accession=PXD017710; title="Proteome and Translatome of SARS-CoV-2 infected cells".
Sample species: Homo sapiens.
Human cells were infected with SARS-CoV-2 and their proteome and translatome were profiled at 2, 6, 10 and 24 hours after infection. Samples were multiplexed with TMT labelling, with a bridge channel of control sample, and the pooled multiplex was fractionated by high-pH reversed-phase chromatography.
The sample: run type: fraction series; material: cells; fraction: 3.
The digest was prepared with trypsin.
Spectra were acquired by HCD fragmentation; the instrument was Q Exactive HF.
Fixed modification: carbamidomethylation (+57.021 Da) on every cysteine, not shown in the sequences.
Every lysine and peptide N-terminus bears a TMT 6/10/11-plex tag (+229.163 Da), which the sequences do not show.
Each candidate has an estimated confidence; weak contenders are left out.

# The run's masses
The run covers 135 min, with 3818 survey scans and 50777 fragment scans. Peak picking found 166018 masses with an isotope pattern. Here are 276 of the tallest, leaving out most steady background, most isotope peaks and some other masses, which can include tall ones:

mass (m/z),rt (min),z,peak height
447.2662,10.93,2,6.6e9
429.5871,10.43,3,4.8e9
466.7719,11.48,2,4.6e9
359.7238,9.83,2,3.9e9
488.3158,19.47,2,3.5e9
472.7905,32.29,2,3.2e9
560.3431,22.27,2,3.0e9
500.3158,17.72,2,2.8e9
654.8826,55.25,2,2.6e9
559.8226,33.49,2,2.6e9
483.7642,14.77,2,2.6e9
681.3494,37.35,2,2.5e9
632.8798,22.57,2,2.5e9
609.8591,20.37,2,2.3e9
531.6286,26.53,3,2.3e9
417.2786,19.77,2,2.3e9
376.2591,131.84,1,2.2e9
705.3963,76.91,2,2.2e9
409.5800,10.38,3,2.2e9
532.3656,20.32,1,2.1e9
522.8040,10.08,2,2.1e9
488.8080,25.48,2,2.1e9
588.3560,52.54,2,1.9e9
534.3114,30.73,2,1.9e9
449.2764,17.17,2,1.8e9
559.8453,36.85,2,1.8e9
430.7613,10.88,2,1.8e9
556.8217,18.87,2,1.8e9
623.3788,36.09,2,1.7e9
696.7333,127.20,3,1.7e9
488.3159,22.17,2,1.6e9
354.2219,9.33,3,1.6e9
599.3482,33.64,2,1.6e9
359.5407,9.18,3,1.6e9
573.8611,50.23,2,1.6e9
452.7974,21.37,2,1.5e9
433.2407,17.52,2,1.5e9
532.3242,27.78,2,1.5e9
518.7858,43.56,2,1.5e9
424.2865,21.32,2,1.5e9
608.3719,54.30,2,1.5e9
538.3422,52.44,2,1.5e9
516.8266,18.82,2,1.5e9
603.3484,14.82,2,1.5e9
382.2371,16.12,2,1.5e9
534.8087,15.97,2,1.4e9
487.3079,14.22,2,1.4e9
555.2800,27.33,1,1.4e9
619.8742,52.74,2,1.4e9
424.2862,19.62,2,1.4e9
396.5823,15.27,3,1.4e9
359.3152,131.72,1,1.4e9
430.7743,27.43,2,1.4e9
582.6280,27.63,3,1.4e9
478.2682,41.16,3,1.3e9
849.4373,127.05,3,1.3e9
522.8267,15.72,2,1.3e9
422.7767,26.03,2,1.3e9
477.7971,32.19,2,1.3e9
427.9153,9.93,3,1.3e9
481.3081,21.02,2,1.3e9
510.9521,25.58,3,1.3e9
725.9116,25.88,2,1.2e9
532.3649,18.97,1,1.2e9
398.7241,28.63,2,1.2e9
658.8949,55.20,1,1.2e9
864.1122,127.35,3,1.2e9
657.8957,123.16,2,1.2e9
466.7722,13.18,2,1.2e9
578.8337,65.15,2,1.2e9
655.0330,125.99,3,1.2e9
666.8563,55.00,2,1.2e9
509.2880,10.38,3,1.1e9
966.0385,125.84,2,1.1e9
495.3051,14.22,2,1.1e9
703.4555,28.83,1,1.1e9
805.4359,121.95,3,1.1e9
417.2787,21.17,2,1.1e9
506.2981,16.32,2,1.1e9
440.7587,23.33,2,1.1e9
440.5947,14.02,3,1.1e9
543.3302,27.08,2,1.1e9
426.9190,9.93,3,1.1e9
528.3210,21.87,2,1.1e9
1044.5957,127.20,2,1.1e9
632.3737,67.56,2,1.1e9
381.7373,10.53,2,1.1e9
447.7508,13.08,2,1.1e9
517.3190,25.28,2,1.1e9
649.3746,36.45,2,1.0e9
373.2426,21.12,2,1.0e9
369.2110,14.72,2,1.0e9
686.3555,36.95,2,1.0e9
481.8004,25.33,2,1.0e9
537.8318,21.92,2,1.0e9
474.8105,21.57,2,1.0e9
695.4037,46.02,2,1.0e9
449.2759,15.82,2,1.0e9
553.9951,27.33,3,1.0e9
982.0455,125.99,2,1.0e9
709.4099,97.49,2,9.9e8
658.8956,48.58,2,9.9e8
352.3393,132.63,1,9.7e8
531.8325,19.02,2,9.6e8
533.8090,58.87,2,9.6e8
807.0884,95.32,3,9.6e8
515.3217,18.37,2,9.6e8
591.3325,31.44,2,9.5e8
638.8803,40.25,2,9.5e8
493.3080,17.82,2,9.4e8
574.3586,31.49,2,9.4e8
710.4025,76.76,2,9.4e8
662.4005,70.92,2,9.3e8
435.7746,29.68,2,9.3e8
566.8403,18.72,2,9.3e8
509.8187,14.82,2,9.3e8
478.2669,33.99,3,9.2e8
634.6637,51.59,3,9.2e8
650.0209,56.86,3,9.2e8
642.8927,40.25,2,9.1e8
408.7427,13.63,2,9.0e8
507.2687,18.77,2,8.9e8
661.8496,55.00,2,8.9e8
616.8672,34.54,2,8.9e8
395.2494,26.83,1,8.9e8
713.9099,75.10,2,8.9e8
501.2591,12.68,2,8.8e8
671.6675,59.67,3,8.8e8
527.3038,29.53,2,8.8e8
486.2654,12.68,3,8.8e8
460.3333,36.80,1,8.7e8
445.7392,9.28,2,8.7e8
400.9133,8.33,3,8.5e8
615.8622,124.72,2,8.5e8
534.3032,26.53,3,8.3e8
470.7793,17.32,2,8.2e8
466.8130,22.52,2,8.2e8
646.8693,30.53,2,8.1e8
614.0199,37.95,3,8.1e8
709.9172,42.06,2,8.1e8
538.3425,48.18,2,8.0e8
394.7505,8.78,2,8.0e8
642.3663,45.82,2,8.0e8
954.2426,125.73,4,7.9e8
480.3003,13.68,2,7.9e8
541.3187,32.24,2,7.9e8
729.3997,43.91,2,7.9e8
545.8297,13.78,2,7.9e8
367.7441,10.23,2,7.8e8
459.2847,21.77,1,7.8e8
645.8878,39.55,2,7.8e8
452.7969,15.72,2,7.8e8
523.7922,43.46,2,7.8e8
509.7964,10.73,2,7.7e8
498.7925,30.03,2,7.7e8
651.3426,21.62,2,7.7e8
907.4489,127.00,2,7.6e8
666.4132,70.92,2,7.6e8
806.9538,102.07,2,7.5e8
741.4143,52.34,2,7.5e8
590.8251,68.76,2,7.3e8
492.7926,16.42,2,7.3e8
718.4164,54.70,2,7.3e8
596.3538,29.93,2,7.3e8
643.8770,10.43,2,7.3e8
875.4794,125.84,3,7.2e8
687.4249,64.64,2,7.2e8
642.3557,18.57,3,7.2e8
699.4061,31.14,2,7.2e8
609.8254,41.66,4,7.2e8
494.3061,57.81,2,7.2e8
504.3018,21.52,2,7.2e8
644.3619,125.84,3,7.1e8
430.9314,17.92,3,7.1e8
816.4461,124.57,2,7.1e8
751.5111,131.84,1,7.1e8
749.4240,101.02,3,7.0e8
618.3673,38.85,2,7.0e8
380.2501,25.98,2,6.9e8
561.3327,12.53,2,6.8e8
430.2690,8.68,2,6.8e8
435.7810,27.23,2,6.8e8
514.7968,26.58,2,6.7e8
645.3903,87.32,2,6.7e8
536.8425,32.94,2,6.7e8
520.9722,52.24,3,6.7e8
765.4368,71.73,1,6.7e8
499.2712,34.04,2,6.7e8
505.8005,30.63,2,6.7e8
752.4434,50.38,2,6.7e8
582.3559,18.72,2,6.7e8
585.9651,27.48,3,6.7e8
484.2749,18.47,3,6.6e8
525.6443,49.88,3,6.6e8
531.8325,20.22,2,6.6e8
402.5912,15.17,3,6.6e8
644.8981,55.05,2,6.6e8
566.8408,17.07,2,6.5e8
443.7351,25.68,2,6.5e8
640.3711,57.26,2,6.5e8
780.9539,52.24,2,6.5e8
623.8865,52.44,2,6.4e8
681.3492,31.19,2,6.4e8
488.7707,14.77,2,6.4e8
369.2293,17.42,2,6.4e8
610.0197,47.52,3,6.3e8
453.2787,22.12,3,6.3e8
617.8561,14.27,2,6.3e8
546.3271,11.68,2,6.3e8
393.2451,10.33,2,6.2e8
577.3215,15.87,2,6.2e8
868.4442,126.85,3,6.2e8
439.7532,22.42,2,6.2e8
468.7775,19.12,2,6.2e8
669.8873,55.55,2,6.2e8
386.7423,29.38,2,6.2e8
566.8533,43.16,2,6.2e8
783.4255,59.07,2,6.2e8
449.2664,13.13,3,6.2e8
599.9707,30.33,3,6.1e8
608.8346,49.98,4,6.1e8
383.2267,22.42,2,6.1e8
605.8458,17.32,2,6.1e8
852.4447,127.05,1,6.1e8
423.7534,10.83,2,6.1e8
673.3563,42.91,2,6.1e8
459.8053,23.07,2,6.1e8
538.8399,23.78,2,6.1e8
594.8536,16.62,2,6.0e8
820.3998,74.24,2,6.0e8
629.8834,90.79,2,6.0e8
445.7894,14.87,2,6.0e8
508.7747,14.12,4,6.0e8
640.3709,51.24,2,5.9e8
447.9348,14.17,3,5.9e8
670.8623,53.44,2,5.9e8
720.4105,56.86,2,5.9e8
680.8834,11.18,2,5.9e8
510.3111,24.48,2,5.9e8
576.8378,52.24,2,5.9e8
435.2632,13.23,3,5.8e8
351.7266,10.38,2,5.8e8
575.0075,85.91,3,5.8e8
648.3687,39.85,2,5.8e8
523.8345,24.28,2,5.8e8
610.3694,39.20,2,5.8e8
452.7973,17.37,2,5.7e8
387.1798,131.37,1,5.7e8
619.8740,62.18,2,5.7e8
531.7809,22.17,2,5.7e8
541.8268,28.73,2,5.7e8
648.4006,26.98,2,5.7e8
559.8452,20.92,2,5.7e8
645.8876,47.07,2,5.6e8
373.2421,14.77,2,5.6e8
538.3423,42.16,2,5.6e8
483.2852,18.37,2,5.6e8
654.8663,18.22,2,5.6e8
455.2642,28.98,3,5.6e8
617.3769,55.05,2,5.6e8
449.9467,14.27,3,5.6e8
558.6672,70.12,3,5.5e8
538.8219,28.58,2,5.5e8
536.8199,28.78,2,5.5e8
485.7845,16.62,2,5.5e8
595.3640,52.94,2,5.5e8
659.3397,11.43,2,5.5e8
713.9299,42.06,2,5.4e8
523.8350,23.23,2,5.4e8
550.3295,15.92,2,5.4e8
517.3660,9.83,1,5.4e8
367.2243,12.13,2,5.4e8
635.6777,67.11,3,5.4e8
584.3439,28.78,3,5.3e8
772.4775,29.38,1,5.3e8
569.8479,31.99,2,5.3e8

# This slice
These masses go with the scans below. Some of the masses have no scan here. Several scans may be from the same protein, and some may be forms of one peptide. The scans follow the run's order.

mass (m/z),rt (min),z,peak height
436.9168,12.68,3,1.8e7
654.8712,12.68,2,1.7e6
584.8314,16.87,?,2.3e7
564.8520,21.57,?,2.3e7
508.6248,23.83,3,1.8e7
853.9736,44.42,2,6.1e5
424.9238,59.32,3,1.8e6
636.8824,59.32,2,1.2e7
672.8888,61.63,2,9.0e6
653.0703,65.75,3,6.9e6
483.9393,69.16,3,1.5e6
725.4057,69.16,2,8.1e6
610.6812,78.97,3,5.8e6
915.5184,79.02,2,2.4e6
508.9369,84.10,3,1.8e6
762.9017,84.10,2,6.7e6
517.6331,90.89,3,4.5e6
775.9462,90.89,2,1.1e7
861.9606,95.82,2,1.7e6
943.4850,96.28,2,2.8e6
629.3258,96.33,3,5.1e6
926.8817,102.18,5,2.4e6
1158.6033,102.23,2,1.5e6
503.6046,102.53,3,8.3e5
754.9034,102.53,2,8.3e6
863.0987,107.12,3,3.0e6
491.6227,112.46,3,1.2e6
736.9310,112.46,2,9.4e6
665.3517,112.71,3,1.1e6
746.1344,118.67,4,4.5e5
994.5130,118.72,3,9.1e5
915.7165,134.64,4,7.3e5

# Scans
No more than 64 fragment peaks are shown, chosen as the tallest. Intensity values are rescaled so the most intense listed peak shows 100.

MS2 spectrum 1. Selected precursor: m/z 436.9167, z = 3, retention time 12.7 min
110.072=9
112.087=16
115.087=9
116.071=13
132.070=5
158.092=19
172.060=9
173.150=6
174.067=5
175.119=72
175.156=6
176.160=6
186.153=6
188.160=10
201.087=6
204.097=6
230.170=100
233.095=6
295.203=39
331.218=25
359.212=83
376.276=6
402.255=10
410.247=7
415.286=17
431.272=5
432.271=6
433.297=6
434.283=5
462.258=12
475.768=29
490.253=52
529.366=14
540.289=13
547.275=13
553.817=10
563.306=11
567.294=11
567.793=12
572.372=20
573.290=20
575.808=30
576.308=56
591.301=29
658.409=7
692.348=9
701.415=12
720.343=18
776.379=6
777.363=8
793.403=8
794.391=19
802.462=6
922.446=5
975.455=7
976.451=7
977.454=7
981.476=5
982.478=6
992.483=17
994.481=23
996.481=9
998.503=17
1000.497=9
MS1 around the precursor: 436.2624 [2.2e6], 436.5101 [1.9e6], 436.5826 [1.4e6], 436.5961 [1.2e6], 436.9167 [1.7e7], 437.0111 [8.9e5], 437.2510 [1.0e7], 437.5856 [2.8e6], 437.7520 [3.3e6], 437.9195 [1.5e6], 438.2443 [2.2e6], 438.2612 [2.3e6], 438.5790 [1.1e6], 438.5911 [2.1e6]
Fragment annotation: 175.119 y1 +R, 295.203 y3^2+ +GK, 410.247 y5^2+ +TE, 475.768 y6^2+ +M, 359.212 b1 +E, 490.253 b2 +M, 591.301 b3 +T, 720.343 b4 +E, 777.363 b5 +G, 158.092 y1-NH3, 572.372 y3-NH3, 701.415 y4-NH3, 802.462 y5-NH3, 573.290 b3-H2O, 331.218 a1, 462.258 a2, 563.306 a3, 692.348 a4, 233.095 int MT, 415.286 int GK, 112.087 R-NH3 immonium, 230.170 whole tag
Suggested sequence: EMTEGKR (very strong, 99%)
From: Lathosterol oxidase (SC5D, O75845)

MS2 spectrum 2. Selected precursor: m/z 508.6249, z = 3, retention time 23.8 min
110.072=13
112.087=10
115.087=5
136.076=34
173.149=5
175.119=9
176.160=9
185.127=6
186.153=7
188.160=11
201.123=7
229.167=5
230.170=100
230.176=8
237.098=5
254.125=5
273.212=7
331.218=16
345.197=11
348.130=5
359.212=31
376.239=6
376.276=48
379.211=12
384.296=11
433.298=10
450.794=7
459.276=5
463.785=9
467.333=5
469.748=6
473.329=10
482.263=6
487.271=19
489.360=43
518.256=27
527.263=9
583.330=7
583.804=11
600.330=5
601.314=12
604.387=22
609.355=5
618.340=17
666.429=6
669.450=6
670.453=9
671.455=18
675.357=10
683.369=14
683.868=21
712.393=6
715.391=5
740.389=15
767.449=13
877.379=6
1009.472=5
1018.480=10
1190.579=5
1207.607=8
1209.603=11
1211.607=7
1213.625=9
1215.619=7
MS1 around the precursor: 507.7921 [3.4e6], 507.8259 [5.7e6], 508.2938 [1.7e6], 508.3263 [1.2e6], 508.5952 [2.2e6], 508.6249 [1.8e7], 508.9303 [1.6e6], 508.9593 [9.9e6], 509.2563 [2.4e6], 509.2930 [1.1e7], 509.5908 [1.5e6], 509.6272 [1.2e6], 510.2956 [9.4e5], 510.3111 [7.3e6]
Fragment annotation: 376.276 y1 +K, 489.360 y2 +L, 604.387 y3 +D, 767.449 y4 +Y, 583.330 y7^2+ +QNR, 359.212 b1 +E, 487.271 b2 +Q, 601.314 b3 +N, 379.211 b4^2+ +R, 518.256 b6^2+ +YD, 740.389 b4-NH3, 1018.480 b6-NH3, 331.218 a1, 459.276 a2, 112.087 R-NH3 immonium, 136.076 Y immonium, 230.170 whole tag
Suggested sequence: EQNRYDLK (very strong, 99%)
From: Gamma-adducin (ADD3, Q9UEY8)

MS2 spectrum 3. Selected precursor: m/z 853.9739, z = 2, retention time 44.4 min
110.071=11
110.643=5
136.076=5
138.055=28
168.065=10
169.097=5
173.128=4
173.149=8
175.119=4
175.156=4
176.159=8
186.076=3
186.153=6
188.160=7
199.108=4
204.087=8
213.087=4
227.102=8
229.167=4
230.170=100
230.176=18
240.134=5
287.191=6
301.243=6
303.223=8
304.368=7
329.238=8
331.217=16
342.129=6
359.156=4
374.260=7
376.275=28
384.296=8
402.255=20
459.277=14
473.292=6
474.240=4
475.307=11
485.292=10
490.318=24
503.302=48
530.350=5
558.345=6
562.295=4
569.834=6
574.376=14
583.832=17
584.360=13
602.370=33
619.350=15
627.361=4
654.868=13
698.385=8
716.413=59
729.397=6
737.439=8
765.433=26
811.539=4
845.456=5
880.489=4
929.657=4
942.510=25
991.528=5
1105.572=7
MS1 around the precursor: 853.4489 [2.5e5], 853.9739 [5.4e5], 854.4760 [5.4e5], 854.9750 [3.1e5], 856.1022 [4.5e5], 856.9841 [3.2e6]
Fragment annotation: 376.275 y1 +K, 490.318 y2 +N, 716.413 y4 +PQ[Deamidated], 845.456 y5 +E, 942.510 y6 +P, 1105.572 y7 +Y, 331.217 b1 +T, 402.255 b2 +A, 503.302 b3 +T, 602.370 b4 +V, 765.433 b5 +Y, 991.528 b7 +PE, 473.292 y2-NH3, 485.292 b3-H2O, 584.360 b4-H2O, 303.223 a1, 374.260 a2, 475.307 a3, 574.376 a4, 737.439 a5, 199.108 int PE-CO, 227.102 int PE, 136.076 Y immonium, 230.170 whole tag
Suggested sequence: TATVYPEPQ[Deamidated]NK (very strong, 98%)
From: NADP-dependent malic enzyme (ME1, P48163)

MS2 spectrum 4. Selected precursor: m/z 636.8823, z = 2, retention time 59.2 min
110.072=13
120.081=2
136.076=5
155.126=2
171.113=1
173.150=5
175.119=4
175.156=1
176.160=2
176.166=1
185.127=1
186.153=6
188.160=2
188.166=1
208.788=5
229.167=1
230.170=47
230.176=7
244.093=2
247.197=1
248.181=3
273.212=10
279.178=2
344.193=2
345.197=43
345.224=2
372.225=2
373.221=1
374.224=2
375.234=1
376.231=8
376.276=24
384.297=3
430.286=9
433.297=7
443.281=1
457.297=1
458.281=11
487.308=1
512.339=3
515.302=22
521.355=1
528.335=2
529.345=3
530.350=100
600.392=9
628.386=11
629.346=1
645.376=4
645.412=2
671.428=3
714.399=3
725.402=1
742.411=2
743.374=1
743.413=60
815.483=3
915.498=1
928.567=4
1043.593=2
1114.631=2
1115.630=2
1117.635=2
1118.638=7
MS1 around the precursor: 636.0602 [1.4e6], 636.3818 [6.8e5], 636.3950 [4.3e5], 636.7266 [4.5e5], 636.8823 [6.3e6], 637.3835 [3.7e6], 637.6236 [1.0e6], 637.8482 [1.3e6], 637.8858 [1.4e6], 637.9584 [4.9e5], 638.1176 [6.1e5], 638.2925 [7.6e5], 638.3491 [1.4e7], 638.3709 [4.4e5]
Fragment annotation: 376.276 y1 +K, 433.297 y2 +G, 530.350 y3 +P, 645.376 y4 +D, 815.483 y6 +GL, 928.567 y7 +L, 345.197 b1 +D, 458.281 b2 +L, 515.302 b3 +G, 628.386 b4 +L, 743.413 b5 +D, 512.339 y3-H2O, 725.402 b5-H2O, 430.286 a2, 487.308 a3, 600.392 a4, 171.113 int LG, 230.170 whole tag
Suggested sequence: DLGLDPGK (very strong, 99%)
From: DNA mismatch repair protein Msh2 (MSH2, P43246)

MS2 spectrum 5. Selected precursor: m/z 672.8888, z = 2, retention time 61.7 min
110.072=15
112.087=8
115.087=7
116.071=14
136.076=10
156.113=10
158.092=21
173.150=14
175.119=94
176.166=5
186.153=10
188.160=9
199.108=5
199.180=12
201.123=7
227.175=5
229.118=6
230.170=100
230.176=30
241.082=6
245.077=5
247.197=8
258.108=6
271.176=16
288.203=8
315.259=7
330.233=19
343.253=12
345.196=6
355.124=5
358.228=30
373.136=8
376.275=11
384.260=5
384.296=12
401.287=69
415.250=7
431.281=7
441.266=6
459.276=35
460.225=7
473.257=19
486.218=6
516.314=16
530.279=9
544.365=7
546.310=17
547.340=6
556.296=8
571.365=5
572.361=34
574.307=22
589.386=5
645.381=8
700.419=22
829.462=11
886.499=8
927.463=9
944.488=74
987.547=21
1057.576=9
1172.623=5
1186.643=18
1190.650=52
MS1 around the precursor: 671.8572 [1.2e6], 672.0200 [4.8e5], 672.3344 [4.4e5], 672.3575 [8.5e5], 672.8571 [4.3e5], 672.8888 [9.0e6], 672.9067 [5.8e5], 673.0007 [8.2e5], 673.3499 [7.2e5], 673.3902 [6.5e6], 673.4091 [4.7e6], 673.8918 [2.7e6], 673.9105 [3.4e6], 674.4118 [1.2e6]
Fragment annotation: 175.119 y1 +R, 288.203 y2 +L, 401.287 y3 +L, 516.314 y4 +D, 886.499 y7 +LQE, 987.547 y8 +T, 358.228 b1 +Q, 459.276 b2 +T, 572.361 b3 +L, 700.419 b4 +Q, 829.462 b5 +E, 944.488 b6 +D, 1057.576 b7 +L, 158.092 y1-NH3, 271.176 y2-NH3, 384.260 y3-NH3, 441.266 b2-H2O, 927.463 b6-NH3, 330.233 a1, 431.281 a2, 544.365 a3, 199.180 int LL-CO, 201.123 int DL-CO, 227.175 int LL, 229.118 int DL, 245.077 int ED, 258.108 int QE, 355.124 int QED-H2O, 373.136 int QED, 486.218 int LQED, 112.087 R-NH3 immonium, 230.170 whole tag
Suggested sequence: QTLQEDLLR (very strong, 99%)
From: DNA mismatch repair protein Msh2 (MSH2, P43246)

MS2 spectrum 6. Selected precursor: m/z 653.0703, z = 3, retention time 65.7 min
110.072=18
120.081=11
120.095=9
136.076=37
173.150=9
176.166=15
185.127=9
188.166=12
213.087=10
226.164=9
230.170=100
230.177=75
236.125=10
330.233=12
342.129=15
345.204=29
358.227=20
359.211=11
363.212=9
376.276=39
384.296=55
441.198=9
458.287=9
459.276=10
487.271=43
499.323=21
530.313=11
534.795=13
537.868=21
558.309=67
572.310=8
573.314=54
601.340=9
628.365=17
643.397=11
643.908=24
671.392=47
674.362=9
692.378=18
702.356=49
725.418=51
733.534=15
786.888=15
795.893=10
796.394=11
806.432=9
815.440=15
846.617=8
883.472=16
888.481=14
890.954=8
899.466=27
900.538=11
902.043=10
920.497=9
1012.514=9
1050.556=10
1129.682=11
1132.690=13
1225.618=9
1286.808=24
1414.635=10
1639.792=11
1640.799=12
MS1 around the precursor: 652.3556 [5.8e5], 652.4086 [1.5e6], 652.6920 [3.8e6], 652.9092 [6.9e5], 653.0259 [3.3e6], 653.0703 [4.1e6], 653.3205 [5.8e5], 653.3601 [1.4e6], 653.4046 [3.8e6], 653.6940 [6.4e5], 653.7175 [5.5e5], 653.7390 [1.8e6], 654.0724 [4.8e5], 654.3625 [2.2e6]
Fragment annotation: 376.276 y1 +K, 733.534 y2 +K, 846.617 y3 +I, 537.868 y5^2+ +EV, 1286.808 y7 +PD, 643.908 y7^2+, 358.227 b1 +Q, 487.271 b2 +E, 558.309 b3 +A, 671.392 b4 +I, 883.472 b6 +PD, 1012.514 b7 +E, 330.233 a1, 459.276 a2, 530.313 a3, 643.397 a4, 342.129 int PDE, 441.198 int PDEV, 230.170 whole tag
Suggested sequence: QEAIPDEVIKK (very strong, 99%)
From: Insulin-degrading enzyme (IDE, P14735)

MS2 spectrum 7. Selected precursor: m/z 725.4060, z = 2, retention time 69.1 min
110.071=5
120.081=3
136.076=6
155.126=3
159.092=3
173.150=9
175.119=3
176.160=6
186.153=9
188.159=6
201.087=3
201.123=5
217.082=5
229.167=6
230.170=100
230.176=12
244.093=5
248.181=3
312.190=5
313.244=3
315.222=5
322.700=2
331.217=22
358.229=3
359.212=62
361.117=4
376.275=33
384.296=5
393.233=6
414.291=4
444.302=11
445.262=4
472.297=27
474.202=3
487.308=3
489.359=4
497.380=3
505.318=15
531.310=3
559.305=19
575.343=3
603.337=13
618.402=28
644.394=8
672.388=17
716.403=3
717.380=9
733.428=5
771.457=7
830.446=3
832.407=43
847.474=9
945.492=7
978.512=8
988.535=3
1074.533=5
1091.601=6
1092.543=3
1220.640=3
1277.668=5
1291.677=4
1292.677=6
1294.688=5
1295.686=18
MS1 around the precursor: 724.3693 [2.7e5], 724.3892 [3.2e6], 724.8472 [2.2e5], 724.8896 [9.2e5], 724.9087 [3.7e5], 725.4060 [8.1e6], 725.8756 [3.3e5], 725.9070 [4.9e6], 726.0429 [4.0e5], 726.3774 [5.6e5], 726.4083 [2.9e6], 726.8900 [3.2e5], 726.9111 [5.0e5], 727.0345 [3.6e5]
Fragment annotation: 376.275 y1 +K, 505.318 y2 +E, 618.402 y3 +L, 733.428 y4 +D, 847.474 y5 +N, 978.512 y6 +M, 1091.601 y7 +I, 359.212 b1 +E, 472.297 b2 +I, 603.337 b3 +M, 717.380 b4 +N, 832.407 b5 +D, 945.492 b6 +L, 1074.533 b7 +E, 487.308 y2-H2O, 830.446 y5-NH3, 331.217 a1, 444.302 a2, 575.343 a3, 716.403 p-H2O^2+, 361.117 int MND, 474.202 int IMND, 230.170 whole tag
Suggested sequence: EIMNDLEK (very strong, 99%)
From: DNA mismatch repair protein Msh2 (MSH2, P43246)

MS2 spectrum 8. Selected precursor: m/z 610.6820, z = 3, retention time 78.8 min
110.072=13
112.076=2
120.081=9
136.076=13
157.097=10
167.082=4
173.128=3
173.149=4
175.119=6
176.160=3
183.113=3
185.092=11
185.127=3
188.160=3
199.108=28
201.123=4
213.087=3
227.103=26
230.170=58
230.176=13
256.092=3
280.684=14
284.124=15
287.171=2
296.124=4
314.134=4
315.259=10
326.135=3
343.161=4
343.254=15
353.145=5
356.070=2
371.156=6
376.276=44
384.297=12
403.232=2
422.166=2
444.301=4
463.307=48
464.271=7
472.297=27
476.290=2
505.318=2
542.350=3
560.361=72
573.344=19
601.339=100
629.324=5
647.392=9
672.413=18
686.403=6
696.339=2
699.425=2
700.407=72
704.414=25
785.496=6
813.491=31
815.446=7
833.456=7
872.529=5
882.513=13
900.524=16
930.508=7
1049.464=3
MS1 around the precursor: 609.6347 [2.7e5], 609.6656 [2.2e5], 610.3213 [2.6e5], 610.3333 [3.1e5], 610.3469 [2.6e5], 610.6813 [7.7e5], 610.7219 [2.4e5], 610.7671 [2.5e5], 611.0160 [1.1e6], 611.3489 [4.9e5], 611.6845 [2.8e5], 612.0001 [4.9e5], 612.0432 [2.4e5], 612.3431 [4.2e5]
Fragment annotation: 376.276 y1 +K, 463.307 y2 +S, 560.361 y3 +P, 280.684 y3^2+, 647.392 y4 +S, 704.414 y5 +G, 833.456 y6 +E, 930.508 y7 +P, 343.254 b1 +I, 472.297 b2 +E, 601.339 b3 +E, 700.407 b4 +V, 813.491 b5 +L, 900.524 b6 +S, 542.350 y3-H2O, 686.403 y5-H2O, 815.446 y6-H2O, 882.513 b6-H2O, 315.259 a1, 444.301 a2, 573.344 a3, 672.413 a4, 785.496 a5, 872.529 a6, 157.097 int SP-CO, 167.082 int SP-H2O, 173.128 int LS-CO, 183.113 int LS-H2O, 185.092 int SP, 199.108 int PE-CO, 201.123 int LS, 227.103 int PE, 284.124 int PEG, 296.124 int SPE-H2O, 314.134 int SPE, 371.156 int SPEG, 230.170 whole tag
Suggested sequence: IEEVLSPEGSPSK (very strong, 99%)
From: Gamma-adducin (ADD3, Q9UEY8)

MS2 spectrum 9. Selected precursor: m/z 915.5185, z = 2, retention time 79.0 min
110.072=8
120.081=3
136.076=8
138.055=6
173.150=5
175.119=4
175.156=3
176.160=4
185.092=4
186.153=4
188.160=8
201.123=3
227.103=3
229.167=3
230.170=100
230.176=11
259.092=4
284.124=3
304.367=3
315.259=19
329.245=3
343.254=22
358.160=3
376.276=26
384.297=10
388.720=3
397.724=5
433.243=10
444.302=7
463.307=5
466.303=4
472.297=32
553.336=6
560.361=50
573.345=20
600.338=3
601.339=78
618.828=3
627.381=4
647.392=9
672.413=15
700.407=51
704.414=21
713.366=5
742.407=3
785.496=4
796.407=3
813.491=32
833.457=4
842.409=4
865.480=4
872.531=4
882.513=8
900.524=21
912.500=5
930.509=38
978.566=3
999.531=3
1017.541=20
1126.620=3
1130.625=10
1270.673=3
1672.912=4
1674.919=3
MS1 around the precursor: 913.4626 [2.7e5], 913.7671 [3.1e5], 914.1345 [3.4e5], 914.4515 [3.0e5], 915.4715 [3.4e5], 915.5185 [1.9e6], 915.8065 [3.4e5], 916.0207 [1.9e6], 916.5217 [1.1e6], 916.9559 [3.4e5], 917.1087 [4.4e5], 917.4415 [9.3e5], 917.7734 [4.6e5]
Same neutral mass as scan 8, at another charge and at about the same time. Recurring here: that scan's b6, y1, y2, y3, y4, y5, y6 and y7.
Fragment annotation: 376.276 y1 +K, 463.307 y2 +S, 560.361 y3 +P, 647.392 y4 +S, 704.414 y5 +G, 833.457 y6 +E, 930.509 y7 +P, 1017.541 y8 +S, 1130.625 y9 +L, 343.254 b1 +I, 472.297 b2 +E, 601.339 b3 +E, 700.407 b4 +V, 813.491 b5 +L, 900.524 b6 +S, 1126.620 b8 +PE, 1270.673 b10 +GS, 912.500 y7-H2O, 999.531 y8-H2O, 882.513 b6-H2O, 315.259 a1, 444.302 a2, 573.345 a3, 672.413 a4, 785.496 a5, 872.531 a6, 185.092 int SP, 201.123 int LS, 227.103 int PE, 259.092 int EE, 284.124 int PEG, 358.160 int EEV, 230.170 whole tag
Suggested sequence: IEEVLSPEGSPSK (very strong, 99%)
From: Gamma-adducin (ADD3, Q9UEY8)

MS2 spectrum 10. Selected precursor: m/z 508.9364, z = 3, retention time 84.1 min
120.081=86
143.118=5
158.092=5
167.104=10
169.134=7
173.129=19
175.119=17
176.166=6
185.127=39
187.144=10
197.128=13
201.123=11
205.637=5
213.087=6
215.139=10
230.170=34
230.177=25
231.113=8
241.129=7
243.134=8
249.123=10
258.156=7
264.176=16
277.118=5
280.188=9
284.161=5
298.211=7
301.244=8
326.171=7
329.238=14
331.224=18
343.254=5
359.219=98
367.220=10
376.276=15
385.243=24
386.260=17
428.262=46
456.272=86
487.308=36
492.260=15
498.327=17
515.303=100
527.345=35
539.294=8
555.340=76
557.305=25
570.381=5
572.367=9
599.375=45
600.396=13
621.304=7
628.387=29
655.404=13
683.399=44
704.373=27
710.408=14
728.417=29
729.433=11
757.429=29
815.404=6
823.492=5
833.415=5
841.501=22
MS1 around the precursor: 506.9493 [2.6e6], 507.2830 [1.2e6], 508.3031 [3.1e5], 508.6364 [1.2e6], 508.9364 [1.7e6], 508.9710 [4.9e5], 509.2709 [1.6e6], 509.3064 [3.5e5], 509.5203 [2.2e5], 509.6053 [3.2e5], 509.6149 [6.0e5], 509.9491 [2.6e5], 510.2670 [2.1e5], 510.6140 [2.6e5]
Fragment annotation: 175.119 y1 +R, 492.260 y4 +GLM[Oxidation], 621.304 y5 +E, 329.238 b1 +V, 386.260 b2 +G, 515.303 b3 +E, 628.387 b4 +I, 757.429 b5 +E, 158.092 y1-NH3, 258.156 y2-CH4SO, 428.262 y4-CH4SO, 557.305 y5-CH4SO, 704.373 y6-CH4SO, 833.415 y7-CH4SO, 301.244 a1, 487.308 a3, 600.396 a4, 729.433 a5, 120.081 F immonium, 230.170 whole tag
Suggested sequence: VGEIEFEGLM[Oxidation]R (very strong, 99%)
From: Gamma-adducin (ADD3, Q9UEY8)

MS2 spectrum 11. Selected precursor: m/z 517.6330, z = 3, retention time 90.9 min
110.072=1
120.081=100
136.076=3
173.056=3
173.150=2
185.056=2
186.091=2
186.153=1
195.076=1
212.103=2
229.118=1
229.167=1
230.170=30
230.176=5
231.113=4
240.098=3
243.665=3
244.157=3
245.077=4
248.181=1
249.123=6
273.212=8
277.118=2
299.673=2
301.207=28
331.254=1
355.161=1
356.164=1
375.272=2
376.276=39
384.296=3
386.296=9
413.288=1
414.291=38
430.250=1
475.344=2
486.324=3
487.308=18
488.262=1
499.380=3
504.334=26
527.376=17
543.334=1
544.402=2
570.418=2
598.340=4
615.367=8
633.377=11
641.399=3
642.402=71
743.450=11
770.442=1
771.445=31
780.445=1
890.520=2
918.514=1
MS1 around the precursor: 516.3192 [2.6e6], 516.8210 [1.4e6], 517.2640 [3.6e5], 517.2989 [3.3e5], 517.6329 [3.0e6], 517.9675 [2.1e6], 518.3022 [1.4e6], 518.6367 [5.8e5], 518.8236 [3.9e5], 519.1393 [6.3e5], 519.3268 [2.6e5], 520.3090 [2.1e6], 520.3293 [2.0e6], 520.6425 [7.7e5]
Fragment annotation: 376.276 y1 +K, 504.334 y2 +Q, 633.377 y3 +E, 780.445 y4 +F, 301.207 b1 +A, 414.291 b2 +I, 527.376 b3 +I, 642.402 b4 +D, 771.445 b5 +E, 918.514 b6 +F, 486.324 y2-H2O, 487.308 y2-NH3, 244.157 y2-NH3^2+, 615.367 y3-H2O, 273.212 a1, 386.296 a2, 499.380 a3, 743.450 a5, 890.520 a6, 229.118 int ID, 245.077 int DE, 249.123 int EF-CO, 277.118 int EF, 120.081 F immonium, 230.170 whole tag
Suggested sequence: AIIDEFEQK (very strong, 99%)
From: Condensin complex subunit 1 (NCAPD2, Q15021)

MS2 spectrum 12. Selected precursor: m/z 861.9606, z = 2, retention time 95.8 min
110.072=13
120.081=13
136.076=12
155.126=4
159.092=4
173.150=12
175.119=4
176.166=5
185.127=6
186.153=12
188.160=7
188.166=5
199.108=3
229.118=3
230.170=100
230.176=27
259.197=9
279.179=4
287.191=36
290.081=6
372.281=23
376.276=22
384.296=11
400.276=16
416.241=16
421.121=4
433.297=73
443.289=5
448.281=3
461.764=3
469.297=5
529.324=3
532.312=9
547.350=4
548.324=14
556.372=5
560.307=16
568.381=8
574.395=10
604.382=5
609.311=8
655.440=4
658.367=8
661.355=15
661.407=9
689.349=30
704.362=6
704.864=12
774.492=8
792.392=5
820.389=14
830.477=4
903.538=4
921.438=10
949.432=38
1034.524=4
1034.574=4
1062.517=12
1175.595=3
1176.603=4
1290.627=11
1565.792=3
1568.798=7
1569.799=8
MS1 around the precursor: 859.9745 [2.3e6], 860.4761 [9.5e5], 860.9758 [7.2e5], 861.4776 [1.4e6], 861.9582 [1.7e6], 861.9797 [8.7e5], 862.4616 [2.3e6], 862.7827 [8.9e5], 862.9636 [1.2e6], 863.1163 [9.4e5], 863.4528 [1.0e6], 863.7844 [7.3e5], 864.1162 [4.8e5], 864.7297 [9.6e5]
Fragment annotation: 376.276 y1 +K, 433.297 y2 +G, 548.324 y3 +D, 661.407 y4 +L, 774.492 y5 +L, 903.538 y6 +E, 1034.574 y7 +M, 287.191 b1 +G, 400.276 b2 +I, 560.307 b3 +C, 689.349 b4 +E, 820.389 b5 +M, 949.432 b6 +E, 1062.517 b7 +L, 1175.595 b8 +L, 1290.627 b9 +D, 259.197 a1, 372.281 a2, 532.312 a3, 661.355 a4, 792.392 a5, 921.438 a6, 1034.524 a7, 229.118 int LD, 290.081 int CE, 421.121 int CEM, 230.170 whole tag, 1176.603 b8 13C
Suggested sequence: GICEMELLDGK (very strong, 99%)
From: Condensin complex subunit 1 (NCAPD2, Q15021)

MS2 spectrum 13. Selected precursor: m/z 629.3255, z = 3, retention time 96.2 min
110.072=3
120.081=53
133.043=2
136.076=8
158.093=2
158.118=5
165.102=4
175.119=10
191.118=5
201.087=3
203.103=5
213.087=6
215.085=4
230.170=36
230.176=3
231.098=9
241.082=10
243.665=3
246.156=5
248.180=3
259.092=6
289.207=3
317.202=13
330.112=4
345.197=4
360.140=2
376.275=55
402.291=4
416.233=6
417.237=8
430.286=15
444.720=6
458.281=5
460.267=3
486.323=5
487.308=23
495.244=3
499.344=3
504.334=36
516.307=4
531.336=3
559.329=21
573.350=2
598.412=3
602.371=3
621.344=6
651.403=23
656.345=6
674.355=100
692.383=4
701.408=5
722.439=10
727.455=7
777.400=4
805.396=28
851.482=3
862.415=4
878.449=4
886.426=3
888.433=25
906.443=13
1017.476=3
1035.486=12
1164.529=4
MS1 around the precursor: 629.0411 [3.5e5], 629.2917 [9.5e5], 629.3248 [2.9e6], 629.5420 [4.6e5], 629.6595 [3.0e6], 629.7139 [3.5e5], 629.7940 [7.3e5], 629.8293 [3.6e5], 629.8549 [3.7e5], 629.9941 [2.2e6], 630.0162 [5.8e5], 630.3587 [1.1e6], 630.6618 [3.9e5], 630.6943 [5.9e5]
Fragment annotation: 376.275 y1 +K, 504.334 y2 +Q, 651.403 y3 +F, 722.439 y4 +A, 851.482 y5 +E, 317.202 b1 +S, 430.286 b2 +I, 559.329 b3 +E, 674.355 b4 +D, 805.396 b5 +M, 906.443 b6 +T, 1035.486 b7 +E, 1164.529 b8 +E, 486.323 y2-H2O, 487.308 y2-NH3, 417.237 y5-H2O^2+, 656.345 b4-H2O, 888.433 b6-H2O, 1017.476 b7-H2O, 289.207 a1, 402.291 a2, 531.336 a3, 777.400 a5, 878.449 a6, 201.087 int EA, 203.103 int TE-CO, 213.087 int TE-H2O, 231.098 int TE, 241.082 int EE-H2O, 259.092 int EE, 360.140 int TEE, 120.081 F immonium, 230.170 whole tag
Suggested sequence: SIEDMTEEAFQK (very strong, 99%)
From: Insulin-degrading enzyme (IDE, P14735)

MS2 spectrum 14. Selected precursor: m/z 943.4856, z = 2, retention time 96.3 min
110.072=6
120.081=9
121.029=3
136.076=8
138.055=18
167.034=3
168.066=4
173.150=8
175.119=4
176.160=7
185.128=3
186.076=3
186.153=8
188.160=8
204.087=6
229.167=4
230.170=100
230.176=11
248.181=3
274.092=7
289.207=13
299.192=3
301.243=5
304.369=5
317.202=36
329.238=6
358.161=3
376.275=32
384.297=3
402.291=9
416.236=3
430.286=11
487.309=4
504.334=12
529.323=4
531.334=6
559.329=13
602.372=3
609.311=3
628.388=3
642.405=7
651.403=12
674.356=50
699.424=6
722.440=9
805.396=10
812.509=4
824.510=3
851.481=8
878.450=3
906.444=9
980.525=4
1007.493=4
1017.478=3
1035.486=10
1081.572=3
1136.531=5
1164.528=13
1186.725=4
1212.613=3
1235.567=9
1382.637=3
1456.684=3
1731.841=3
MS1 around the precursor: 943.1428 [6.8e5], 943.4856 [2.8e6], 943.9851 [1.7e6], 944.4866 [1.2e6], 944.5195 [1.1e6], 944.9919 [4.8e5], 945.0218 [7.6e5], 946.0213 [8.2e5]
The same neutral mass as scan 13, in a different charge state and at about the same time. Shared peaks include scan 13's b6, b7, b8, y1, y2, y3, y4 and y5.
Fragment annotation: 376.275 y1 +K, 504.334 y2 +Q, 651.403 y3 +F, 722.440 y4 +A, 851.481 y5 +E, 980.525 y6 +E, 1081.572 y7 +T, 1212.613 y8 +M, 1456.684 y10 +ED, 317.202 b1 +S, 430.286 b2 +I, 559.329 b3 +E, 674.356 b4 +D, 805.396 b5 +M, 906.444 b6 +T, 1035.486 b7 +E, 1164.528 b8 +E, 1235.567 b9 +A, 1382.637 b10 +F, 487.309 y2-NH3, 1017.478 b7-H2O, 289.207 a1, 402.291 a2, 531.334 a3, 878.450 a6, 1007.493 a7, 1136.531 a8, 358.161 int IED, 120.081 F immonium, 230.170 whole tag
Suggested sequence: SIEDMTEEAFQK (very strong, 99%)
From: Insulin-degrading enzyme (IDE, P14735)

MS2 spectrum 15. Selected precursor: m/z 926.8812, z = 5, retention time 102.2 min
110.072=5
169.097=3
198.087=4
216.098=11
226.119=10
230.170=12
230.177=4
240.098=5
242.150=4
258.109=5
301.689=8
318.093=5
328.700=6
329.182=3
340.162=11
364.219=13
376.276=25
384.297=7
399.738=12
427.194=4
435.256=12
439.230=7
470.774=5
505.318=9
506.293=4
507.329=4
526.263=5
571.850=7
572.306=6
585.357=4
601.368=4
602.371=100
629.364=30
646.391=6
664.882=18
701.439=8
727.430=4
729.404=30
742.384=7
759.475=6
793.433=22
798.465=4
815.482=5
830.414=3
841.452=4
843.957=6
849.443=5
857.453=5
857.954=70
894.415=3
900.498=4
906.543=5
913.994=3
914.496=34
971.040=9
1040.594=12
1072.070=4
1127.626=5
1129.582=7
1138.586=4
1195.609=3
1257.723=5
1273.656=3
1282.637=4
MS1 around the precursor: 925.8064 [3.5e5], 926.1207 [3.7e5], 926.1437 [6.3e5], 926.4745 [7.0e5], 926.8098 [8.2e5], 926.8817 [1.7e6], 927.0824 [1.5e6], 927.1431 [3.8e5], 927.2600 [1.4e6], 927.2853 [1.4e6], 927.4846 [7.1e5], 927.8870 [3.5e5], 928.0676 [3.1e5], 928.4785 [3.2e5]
Fragment annotation: 376.276 y1 +K, 505.318 y2 +E, 602.371 y3 +P, 301.689 y3^2+, 701.439 y4 +V, 815.482 y5 +N, 1040.594 y7 +PQ, 1127.626 y8 +S, 507.329 b5^2+, 571.850 b6^2+ +E, 1257.723 b7 +D, 629.364 b7^2+, 664.882 b8^2+ +A, 729.404 b9^2+ +E, 793.433 b10^2+ +Q, 857.954 b11^2+ +E, 914.496 b12^2+ +L, 971.040 b13^2+ +L, 1072.070 b15^2+ +SD, 1129.582 b16^2+ +D, 849.443 b11-NH3^2+, 198.087 int SQ-H2O, 216.098 int SQ, 226.119 int PQ, 240.098 int EQ-H2O, 242.150 int QI, 258.109 int EQ, 318.093 int SDD, 329.182 int SQI, 340.162 int PQN, 427.194 int SPQN, 439.230 int PQNV, 230.170 whole tag
Suggested sequence: KQQGLEDAEQELLSDDASSVSQIQSQTQSPQNVPEK isolated at M+1 (strong, 95%)
From: Gamma-adducin (ADD3, Q9UEY8)

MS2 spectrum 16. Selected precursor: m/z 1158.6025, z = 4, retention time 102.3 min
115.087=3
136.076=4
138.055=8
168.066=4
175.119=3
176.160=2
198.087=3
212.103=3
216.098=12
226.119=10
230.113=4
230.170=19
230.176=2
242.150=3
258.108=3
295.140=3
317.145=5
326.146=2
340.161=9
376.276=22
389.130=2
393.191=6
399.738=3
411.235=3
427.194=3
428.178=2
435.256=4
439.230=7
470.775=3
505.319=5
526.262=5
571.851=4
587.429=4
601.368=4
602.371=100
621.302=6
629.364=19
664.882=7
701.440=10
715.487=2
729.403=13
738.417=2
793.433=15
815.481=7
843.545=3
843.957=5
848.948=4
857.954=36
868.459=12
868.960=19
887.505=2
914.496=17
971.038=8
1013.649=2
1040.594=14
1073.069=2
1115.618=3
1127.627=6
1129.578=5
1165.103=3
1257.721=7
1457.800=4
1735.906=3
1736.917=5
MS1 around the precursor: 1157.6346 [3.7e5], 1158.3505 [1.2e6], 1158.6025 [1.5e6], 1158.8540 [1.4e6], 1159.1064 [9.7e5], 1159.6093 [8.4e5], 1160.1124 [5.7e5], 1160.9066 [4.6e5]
Fragment annotation: 376.276 y1 +K, 505.319 y2 +E, 602.371 y3 +P, 701.440 y4 +V, 815.481 y5 +N, 1040.594 y7 +PQ, 1127.627 y8 +S, 587.429 b1 +K, 715.487 b2 +Q, 843.545 b3 +Q, 1013.649 b5 +GL, 571.851 b6^2+ +E, 1257.721 b7 +D, 629.364 b7^2+, 664.882 b8^2+ +A, 1457.800 b9 +E, 729.403 b9^2+, 793.433 b10^2+ +Q, 857.954 b11^2+ +E, 914.496 b12^2+ +L, 971.038 b13^2+ +L, 1129.578 b16^2+ +SDD, 1165.103 b17^2+ +A, 848.948 b11-H2O^2+, 198.087 int SQ-H2O, 212.103 int QT-H2O, 216.098 int SQ, 226.119 int PQ, 230.113 int QT, 242.150 int QI, 258.108 int EQ, 317.145 int SQT, 340.161 int PQN, 389.130 int SDDA, 427.194 int SPQN, 439.230 int PQNV, 230.170 whole tag
Suggested sequence: KQQGLEDAEQELLSDDASSVSQIQSQTQSPQNVPEK isolated at M+2 (very strong, 98%)
From: Gamma-adducin (ADD3, Q9UEY8)

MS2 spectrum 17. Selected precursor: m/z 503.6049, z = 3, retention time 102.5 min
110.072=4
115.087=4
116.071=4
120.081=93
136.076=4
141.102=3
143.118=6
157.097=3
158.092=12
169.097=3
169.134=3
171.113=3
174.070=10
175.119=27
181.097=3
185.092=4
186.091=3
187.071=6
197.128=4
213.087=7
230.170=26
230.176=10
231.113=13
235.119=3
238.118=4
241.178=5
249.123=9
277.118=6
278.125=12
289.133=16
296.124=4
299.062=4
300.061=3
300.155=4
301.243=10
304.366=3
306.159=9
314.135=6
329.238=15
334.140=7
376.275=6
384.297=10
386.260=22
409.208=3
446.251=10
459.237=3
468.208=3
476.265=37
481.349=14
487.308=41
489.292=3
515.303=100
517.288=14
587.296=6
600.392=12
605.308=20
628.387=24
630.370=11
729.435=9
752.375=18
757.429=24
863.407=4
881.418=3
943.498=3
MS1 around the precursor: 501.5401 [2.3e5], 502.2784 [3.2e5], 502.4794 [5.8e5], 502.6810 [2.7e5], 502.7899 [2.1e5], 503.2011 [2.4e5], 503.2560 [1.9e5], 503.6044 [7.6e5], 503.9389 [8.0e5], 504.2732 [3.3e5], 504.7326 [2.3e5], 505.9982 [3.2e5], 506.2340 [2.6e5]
Compared with scan 10, this peptide measures about 15.99 Da lighter. Recurring here: scan 10's b1, b2, b3, b4, b5 and y1. Shifted by that mass: that scan's y4 to 476.265, y5 to 605.308.
Fragment annotation: 175.119 y1 +R, 306.159 y2 +M, 476.265 y4 +GL, 605.308 y5 +E, 752.375 y6 +F, 881.418 y7 +E, 329.238 b1 +V, 386.260 b2 +G, 515.303 b3 +E, 628.387 b4 +I, 757.429 b5 +E, 158.092 y1-NH3, 289.133 y2-NH3, 459.237 y4-NH3, 587.296 y5-H2O, 863.407 y7-H2O, 301.243 a1, 487.308 a3, 600.392 a4, 729.435 a5, 143.118 int GL-CO, 171.113 int GL, 187.071 int GE, 249.123 int EF-CO, 277.118 int EF, 300.155 int GEI, 334.140 int FEG, 120.081 F immonium, 230.170 whole tag
Suggested sequence: VGEIEFEGLMR (very strong, 99%)
From: Gamma-adducin (ADD3, Q9UEY8)

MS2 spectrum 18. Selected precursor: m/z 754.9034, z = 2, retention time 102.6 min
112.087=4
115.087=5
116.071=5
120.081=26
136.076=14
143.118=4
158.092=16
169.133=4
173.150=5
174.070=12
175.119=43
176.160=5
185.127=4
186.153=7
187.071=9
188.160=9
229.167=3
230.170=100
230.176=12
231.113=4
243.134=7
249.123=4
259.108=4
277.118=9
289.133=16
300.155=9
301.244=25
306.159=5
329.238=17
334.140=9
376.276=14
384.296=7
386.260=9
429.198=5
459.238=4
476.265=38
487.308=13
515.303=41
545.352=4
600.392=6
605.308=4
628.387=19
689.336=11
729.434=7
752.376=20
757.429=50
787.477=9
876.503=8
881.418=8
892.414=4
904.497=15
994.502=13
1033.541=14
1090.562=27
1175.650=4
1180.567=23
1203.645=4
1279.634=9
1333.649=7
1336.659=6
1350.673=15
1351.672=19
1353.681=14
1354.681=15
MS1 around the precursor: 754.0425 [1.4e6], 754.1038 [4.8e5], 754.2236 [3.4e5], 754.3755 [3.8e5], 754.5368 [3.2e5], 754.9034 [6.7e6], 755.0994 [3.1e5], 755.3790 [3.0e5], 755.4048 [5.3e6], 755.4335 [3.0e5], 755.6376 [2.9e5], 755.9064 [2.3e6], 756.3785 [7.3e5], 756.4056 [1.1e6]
The same neutral mass as scan 17, at another charge and at about the same time. Shared peaks include that scan's b4, b5, y1, y2, y4, y5, y6 and y7.
Fragment annotation: 175.119 y1 +R, 306.159 y2 +M, 476.265 y4 +GL, 605.308 y5 +E, 752.376 y6 +F, 881.418 y7 +E, 994.502 y8 +I, 1180.567 y10 +GE, 329.238 b1 +V, 386.260 b2 +G, 515.303 b3 +E, 628.387 b4 +I, 757.429 b5 +E, 904.497 b6 +F, 1033.541 b7 +E, 1090.562 b8 +G, 1203.645 b9 +L, 158.092 y1-NH3, 289.133 y2-NH3, 459.238 y4-NH3, 301.244 a1, 487.308 a3, 600.392 a4, 729.434 a5, 876.503 a6, 1175.650 a9, 187.071 int GE, 243.134 int EI, 249.123 int EF-CO, 259.108 int EF-H2O, 277.118 int EF, 300.155 int GEI, 334.140 int FEG, 429.198 int GEIE, 112.087 R-NH3 immonium, 120.081 F immonium, 230.170 whole tag
Suggested sequence: VGEIEFEGLMR (very strong, 99%)
From: Gamma-adducin (ADD3, Q9UEY8)

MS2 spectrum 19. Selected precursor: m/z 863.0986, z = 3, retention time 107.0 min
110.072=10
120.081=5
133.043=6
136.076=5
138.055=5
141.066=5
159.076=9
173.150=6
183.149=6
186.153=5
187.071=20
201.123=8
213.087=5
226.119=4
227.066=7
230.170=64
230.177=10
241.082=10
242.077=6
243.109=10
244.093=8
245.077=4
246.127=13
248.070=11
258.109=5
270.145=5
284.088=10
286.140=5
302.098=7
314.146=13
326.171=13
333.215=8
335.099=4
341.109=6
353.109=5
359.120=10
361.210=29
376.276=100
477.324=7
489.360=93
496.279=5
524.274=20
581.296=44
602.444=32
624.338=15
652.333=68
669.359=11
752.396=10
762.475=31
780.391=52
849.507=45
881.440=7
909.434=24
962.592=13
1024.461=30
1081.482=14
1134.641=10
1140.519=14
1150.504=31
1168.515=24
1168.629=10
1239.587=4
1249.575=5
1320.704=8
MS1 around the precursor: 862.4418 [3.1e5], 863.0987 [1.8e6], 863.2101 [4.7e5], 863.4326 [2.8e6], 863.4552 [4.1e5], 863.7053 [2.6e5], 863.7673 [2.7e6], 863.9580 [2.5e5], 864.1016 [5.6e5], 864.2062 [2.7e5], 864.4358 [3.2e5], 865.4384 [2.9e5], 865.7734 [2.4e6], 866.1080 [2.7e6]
Fragment annotation: 376.276 y1 +K, 489.360 y2 +L, 602.444 y3 +I, 762.475 y4 +C, 849.507 y5 +S, 962.592 y6 +L, 1134.641 y8 +GD, 1320.704 y10 +GE, 361.210 b1 +M, 524.274 b2 +Y, 581.296 b3 +G, 652.333 b4 +A, 780.391 b5 +Q, 909.434 b6 +E, 1024.461 b7 +D, 1081.482 b8 +G, 1168.515 b9 +S, 1150.504 b9-H2O, 1249.575 b10-H2O, 333.215 a1, 496.279 a2, 624.338 a4, 752.396 a5, 881.440 a6, 1140.519 a9, 159.076 int GE-CO, 187.071 int GE, 201.123 int LS, 227.066 int ED-H2O, 244.093 int GEG, 245.077 int ED, 248.070 int SC, 258.109 int QE, 284.088 int EDG-H2O, 286.140 int VGE, 302.098 int EDG, 359.120 int GEGD, 133.043 C(cam) immonium, 136.076 Y immonium, 230.170 whole tag
Suggested sequence: MYGAQEDGSVGEGDLSCILK (very strong, 99%)
From: Lysophosphatidylcholine acyltransferase 1 (LPCAT1, Q8NF37)

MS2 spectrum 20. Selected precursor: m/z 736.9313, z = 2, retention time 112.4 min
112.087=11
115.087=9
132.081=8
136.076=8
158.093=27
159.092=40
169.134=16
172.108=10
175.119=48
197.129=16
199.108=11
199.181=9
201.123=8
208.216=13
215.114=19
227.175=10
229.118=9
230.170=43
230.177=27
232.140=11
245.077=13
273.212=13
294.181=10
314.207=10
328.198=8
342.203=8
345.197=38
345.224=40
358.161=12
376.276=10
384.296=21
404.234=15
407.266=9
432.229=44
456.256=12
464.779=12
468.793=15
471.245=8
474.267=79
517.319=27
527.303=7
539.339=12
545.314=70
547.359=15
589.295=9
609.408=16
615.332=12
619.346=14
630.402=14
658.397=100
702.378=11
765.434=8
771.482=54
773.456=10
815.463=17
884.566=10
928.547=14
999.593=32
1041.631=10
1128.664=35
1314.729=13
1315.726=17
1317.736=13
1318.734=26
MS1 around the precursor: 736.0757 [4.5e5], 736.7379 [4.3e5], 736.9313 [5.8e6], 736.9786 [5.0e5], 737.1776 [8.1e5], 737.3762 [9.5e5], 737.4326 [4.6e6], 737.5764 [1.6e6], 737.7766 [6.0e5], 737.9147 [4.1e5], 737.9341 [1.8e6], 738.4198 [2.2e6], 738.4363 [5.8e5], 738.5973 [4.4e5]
Fragment annotation: 175.119 y1 +R, 232.140 y2 +G, 345.224 y3 +L, 474.267 y4 +E, 589.295 y5 +D, 702.378 y6 +I, 815.463 y7 +I, 928.547 y8 +I, 464.779 y8^2+, 1041.631 y9 +L, 1128.664 y10 +S, 345.197 b1 +D, 432.229 b2 +S, 545.314 b3 +L, 658.397 b4 +I, 771.482 b5 +I, 884.566 b6 +I, 999.593 b7 +D, 158.093 y1-NH3, 215.114 y2-NH3, 328.198 y3-NH3, 456.256 y4-H2O, 527.303 b3-H2O, 404.234 a2, 517.319 a3, 630.402 a4, 199.181 int LI-CO, 201.123 int SL, 227.175 int LI, 229.118 int ID, 245.077 int DE, 314.207 int SLI, 342.203 int IID, 358.161 int IDE, 471.245 int IIDE, 112.087 R-NH3 immonium, 230.170 whole tag
Suggested sequence: DSLIIIDELGR (very strong, 99%)
From: DNA mismatch repair protein Msh2 (MSH2, P43246)

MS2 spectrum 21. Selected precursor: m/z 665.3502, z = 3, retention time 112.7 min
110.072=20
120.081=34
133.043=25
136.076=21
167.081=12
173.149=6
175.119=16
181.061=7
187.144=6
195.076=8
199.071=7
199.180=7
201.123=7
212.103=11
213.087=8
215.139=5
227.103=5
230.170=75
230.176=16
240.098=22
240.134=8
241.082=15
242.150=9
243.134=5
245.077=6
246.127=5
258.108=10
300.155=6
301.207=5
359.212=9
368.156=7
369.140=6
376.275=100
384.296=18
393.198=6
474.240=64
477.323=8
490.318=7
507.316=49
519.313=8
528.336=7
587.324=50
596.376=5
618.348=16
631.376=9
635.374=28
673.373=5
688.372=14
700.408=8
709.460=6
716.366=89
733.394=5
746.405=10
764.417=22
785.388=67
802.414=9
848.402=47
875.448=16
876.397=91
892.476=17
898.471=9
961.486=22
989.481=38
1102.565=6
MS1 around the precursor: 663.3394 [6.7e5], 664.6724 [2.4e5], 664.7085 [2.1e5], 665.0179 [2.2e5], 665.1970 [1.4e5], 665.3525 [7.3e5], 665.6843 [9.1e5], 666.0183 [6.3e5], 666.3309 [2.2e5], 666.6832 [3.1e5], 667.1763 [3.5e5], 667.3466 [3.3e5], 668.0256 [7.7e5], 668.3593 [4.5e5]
Fragment annotation: 376.275 y1 +K, 507.316 y2 +M, 635.374 y3 +Q, 764.417 y4 +E, 892.476 y5 +Q, 359.212 b1 +E, 474.240 b2 +D, 587.324 b3 +L, 716.366 b4 +E, 876.397 b5 +C, 989.481 b6 +L, 1102.565 b7 +I, 618.348 y3-NH3, 746.405 y4-H2O, 875.448 y5-NH3, 688.372 a4, 848.402 a5, 961.486 a6, 215.139 int LE-CO, 240.098 int QE-H2O, 242.150 int IQ, 243.134 int LE, 258.108 int QE, 133.043 C(cam) immonium, 230.170 whole tag
Suggested sequence: EDLECLIQEQMK (very strong, 99%)
From: Gamma-adducin (ADD3, Q9UEY8)

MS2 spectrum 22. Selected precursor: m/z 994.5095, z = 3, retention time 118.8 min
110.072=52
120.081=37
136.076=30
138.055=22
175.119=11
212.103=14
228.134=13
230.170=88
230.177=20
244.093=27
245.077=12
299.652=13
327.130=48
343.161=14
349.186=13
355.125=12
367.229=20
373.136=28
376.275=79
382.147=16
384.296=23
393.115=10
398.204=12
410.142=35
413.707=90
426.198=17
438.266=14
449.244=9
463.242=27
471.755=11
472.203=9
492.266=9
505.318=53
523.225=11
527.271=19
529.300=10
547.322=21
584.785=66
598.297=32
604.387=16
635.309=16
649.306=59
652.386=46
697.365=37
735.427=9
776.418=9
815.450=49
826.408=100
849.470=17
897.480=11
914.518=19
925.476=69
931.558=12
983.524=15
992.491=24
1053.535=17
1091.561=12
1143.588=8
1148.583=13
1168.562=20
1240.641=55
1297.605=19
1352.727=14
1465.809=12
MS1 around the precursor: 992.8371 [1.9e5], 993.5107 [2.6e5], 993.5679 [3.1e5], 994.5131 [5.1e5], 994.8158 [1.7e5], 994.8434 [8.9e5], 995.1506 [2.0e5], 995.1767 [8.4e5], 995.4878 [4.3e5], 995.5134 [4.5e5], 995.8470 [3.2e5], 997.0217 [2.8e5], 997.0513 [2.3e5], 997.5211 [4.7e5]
Fragment annotation: 376.275 y1 +K, 505.318 y2 +E, 652.386 y3 +F, 815.450 y4 +Y, 914.518 y5 +V, 1143.588 y7 +ND, 1240.641 y8 +P, 367.229 b1 +H, 438.266 b2 +A, 598.297 b3 +C, 299.652 b3^2+, 697.365 b4 +V, 349.186 b4^2+, 826.408 b5 +E, 413.707 b5^2+, 925.476 b6 +V, 463.242 b6^2+, 1053.535 b7 +Q, 527.271 b7^2+, 1168.562 b8 +D, 584.785 b8^2+, 1297.605 b9 +E, 649.306 b9^2+, 897.480 a6, 212.103 int PN, 228.134 int VQ, 244.093 int QD, 245.077 int DE, 327.130 int PND, 343.161 int VQD, 355.125 int QDE-H2O, 373.136 int QDE, 426.198 int PNDV, 472.203 int EVQD, 110.072 H immonium, 120.081 F immonium, 136.076 Y immonium, 230.170 whole tag
Suggested sequence: HACVEVQDEIAFIPNDVYFEK (very strong, 99%)
From: DNA mismatch repair protein Msh2 (MSH2, P43246)

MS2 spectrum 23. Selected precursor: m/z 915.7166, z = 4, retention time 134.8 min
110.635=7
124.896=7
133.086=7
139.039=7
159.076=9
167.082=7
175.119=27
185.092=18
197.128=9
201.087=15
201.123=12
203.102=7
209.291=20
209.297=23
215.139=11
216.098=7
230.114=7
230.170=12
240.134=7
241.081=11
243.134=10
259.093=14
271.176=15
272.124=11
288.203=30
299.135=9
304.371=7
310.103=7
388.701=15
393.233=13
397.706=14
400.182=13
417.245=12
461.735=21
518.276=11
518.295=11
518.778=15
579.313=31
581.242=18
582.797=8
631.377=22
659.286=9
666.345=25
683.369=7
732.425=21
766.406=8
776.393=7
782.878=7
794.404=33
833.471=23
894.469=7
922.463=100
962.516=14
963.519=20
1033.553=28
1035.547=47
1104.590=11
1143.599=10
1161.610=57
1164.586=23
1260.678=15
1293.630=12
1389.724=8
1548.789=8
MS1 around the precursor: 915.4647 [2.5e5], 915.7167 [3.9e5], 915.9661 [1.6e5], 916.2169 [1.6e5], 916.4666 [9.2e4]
Fragment annotation: none
Suggested sequence: unidentified

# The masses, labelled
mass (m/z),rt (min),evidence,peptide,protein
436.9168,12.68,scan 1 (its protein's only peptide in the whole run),EMTEGKR,SC5D (rests on one peptide)
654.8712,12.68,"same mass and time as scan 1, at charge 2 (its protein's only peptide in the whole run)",EMTEGKR,SC5D (rests on one peptide)
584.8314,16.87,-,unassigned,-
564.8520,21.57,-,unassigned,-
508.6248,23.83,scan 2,EQNRYDLK,ADD3
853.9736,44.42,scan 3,TATVYPEPQ[Deamidated]NK,ME1
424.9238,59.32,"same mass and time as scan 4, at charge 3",DLGLDPGK,MSH2
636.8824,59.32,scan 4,DLGLDPGK,MSH2
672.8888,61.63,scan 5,QTLQEDLLR,MSH2
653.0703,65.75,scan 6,QEAIPDEVIKK,IDE
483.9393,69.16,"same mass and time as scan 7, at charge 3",EIMNDLEK,MSH2
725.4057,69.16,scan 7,EIMNDLEK,MSH2
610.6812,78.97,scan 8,IEEVLSPEGSPSK,ADD3
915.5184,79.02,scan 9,IEEVLSPEGSPSK,ADD3
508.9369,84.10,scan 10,VGEIEFEGLM[Oxidation]R,ADD3
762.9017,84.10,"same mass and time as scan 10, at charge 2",VGEIEFEGLM[Oxidation]R,ADD3
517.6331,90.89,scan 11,AIIDEFEQK,NCAPD2
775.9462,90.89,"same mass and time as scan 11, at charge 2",AIIDEFEQK,NCAPD2
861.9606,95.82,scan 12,GICEMELLDGK,NCAPD2
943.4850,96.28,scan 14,SIEDMTEEAFQK,IDE
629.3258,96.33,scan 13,SIEDMTEEAFQK,IDE
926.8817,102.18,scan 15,KQQGLEDAEQELLSDDASSVSQIQSQTQSPQNVPEK isolated at M+1,ADD3
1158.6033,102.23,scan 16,KQQGLEDAEQELLSDDASSVSQIQSQTQSPQNVPEK isolated at M+2,ADD3
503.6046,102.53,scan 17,VGEIEFEGLMR,ADD3
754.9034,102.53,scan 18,VGEIEFEGLMR,ADD3
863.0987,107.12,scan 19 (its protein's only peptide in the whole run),MYGAQEDGSVGEGDLSCILK,LPCAT1 (rests on one peptide)
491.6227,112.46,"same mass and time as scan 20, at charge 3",DSLIIIDELGR,MSH2
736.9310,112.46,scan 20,DSLIIIDELGR,MSH2
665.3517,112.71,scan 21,EDLECLIQEQMK,ADD3
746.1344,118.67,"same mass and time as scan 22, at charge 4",HACVEVQDEIAFIPNDVYFEK,MSH2
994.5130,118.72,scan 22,HACVEVQDEIAFIPNDVYFEK,MSH2
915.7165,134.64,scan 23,unassigned,-

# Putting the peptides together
- Scans 2, 8, 9, 10, 15, 16, 17, 18 and 21: 5 peptides of Gamma-adducin (ADD3, Q9UEY8). These scans cover residues 69-80, 366-376, 510-517, 572-607 and 668-680 of its 706 residues.
- Scans 4, 5, 7, 20 and 22: 5 peptides of DNA mismatch repair protein Msh2 (MSH2, P43246). These scans cover residues 374-382, 483-490, 502-509, 639-659 and 742-752 of its 934 residues.
- Scans 6, 13 and 14: 2 peptides of Insulin-degrading enzyme (IDE, P14735). These scans cover residues 502-512 and 873-884 of its 1019 residues.
- Scans 11 and 12: 2 peptides of Condensin complex subunit 1 (NCAPD2, Q15021). These scans cover residues 998-1008 and 1280-1288 of its 1401 residues.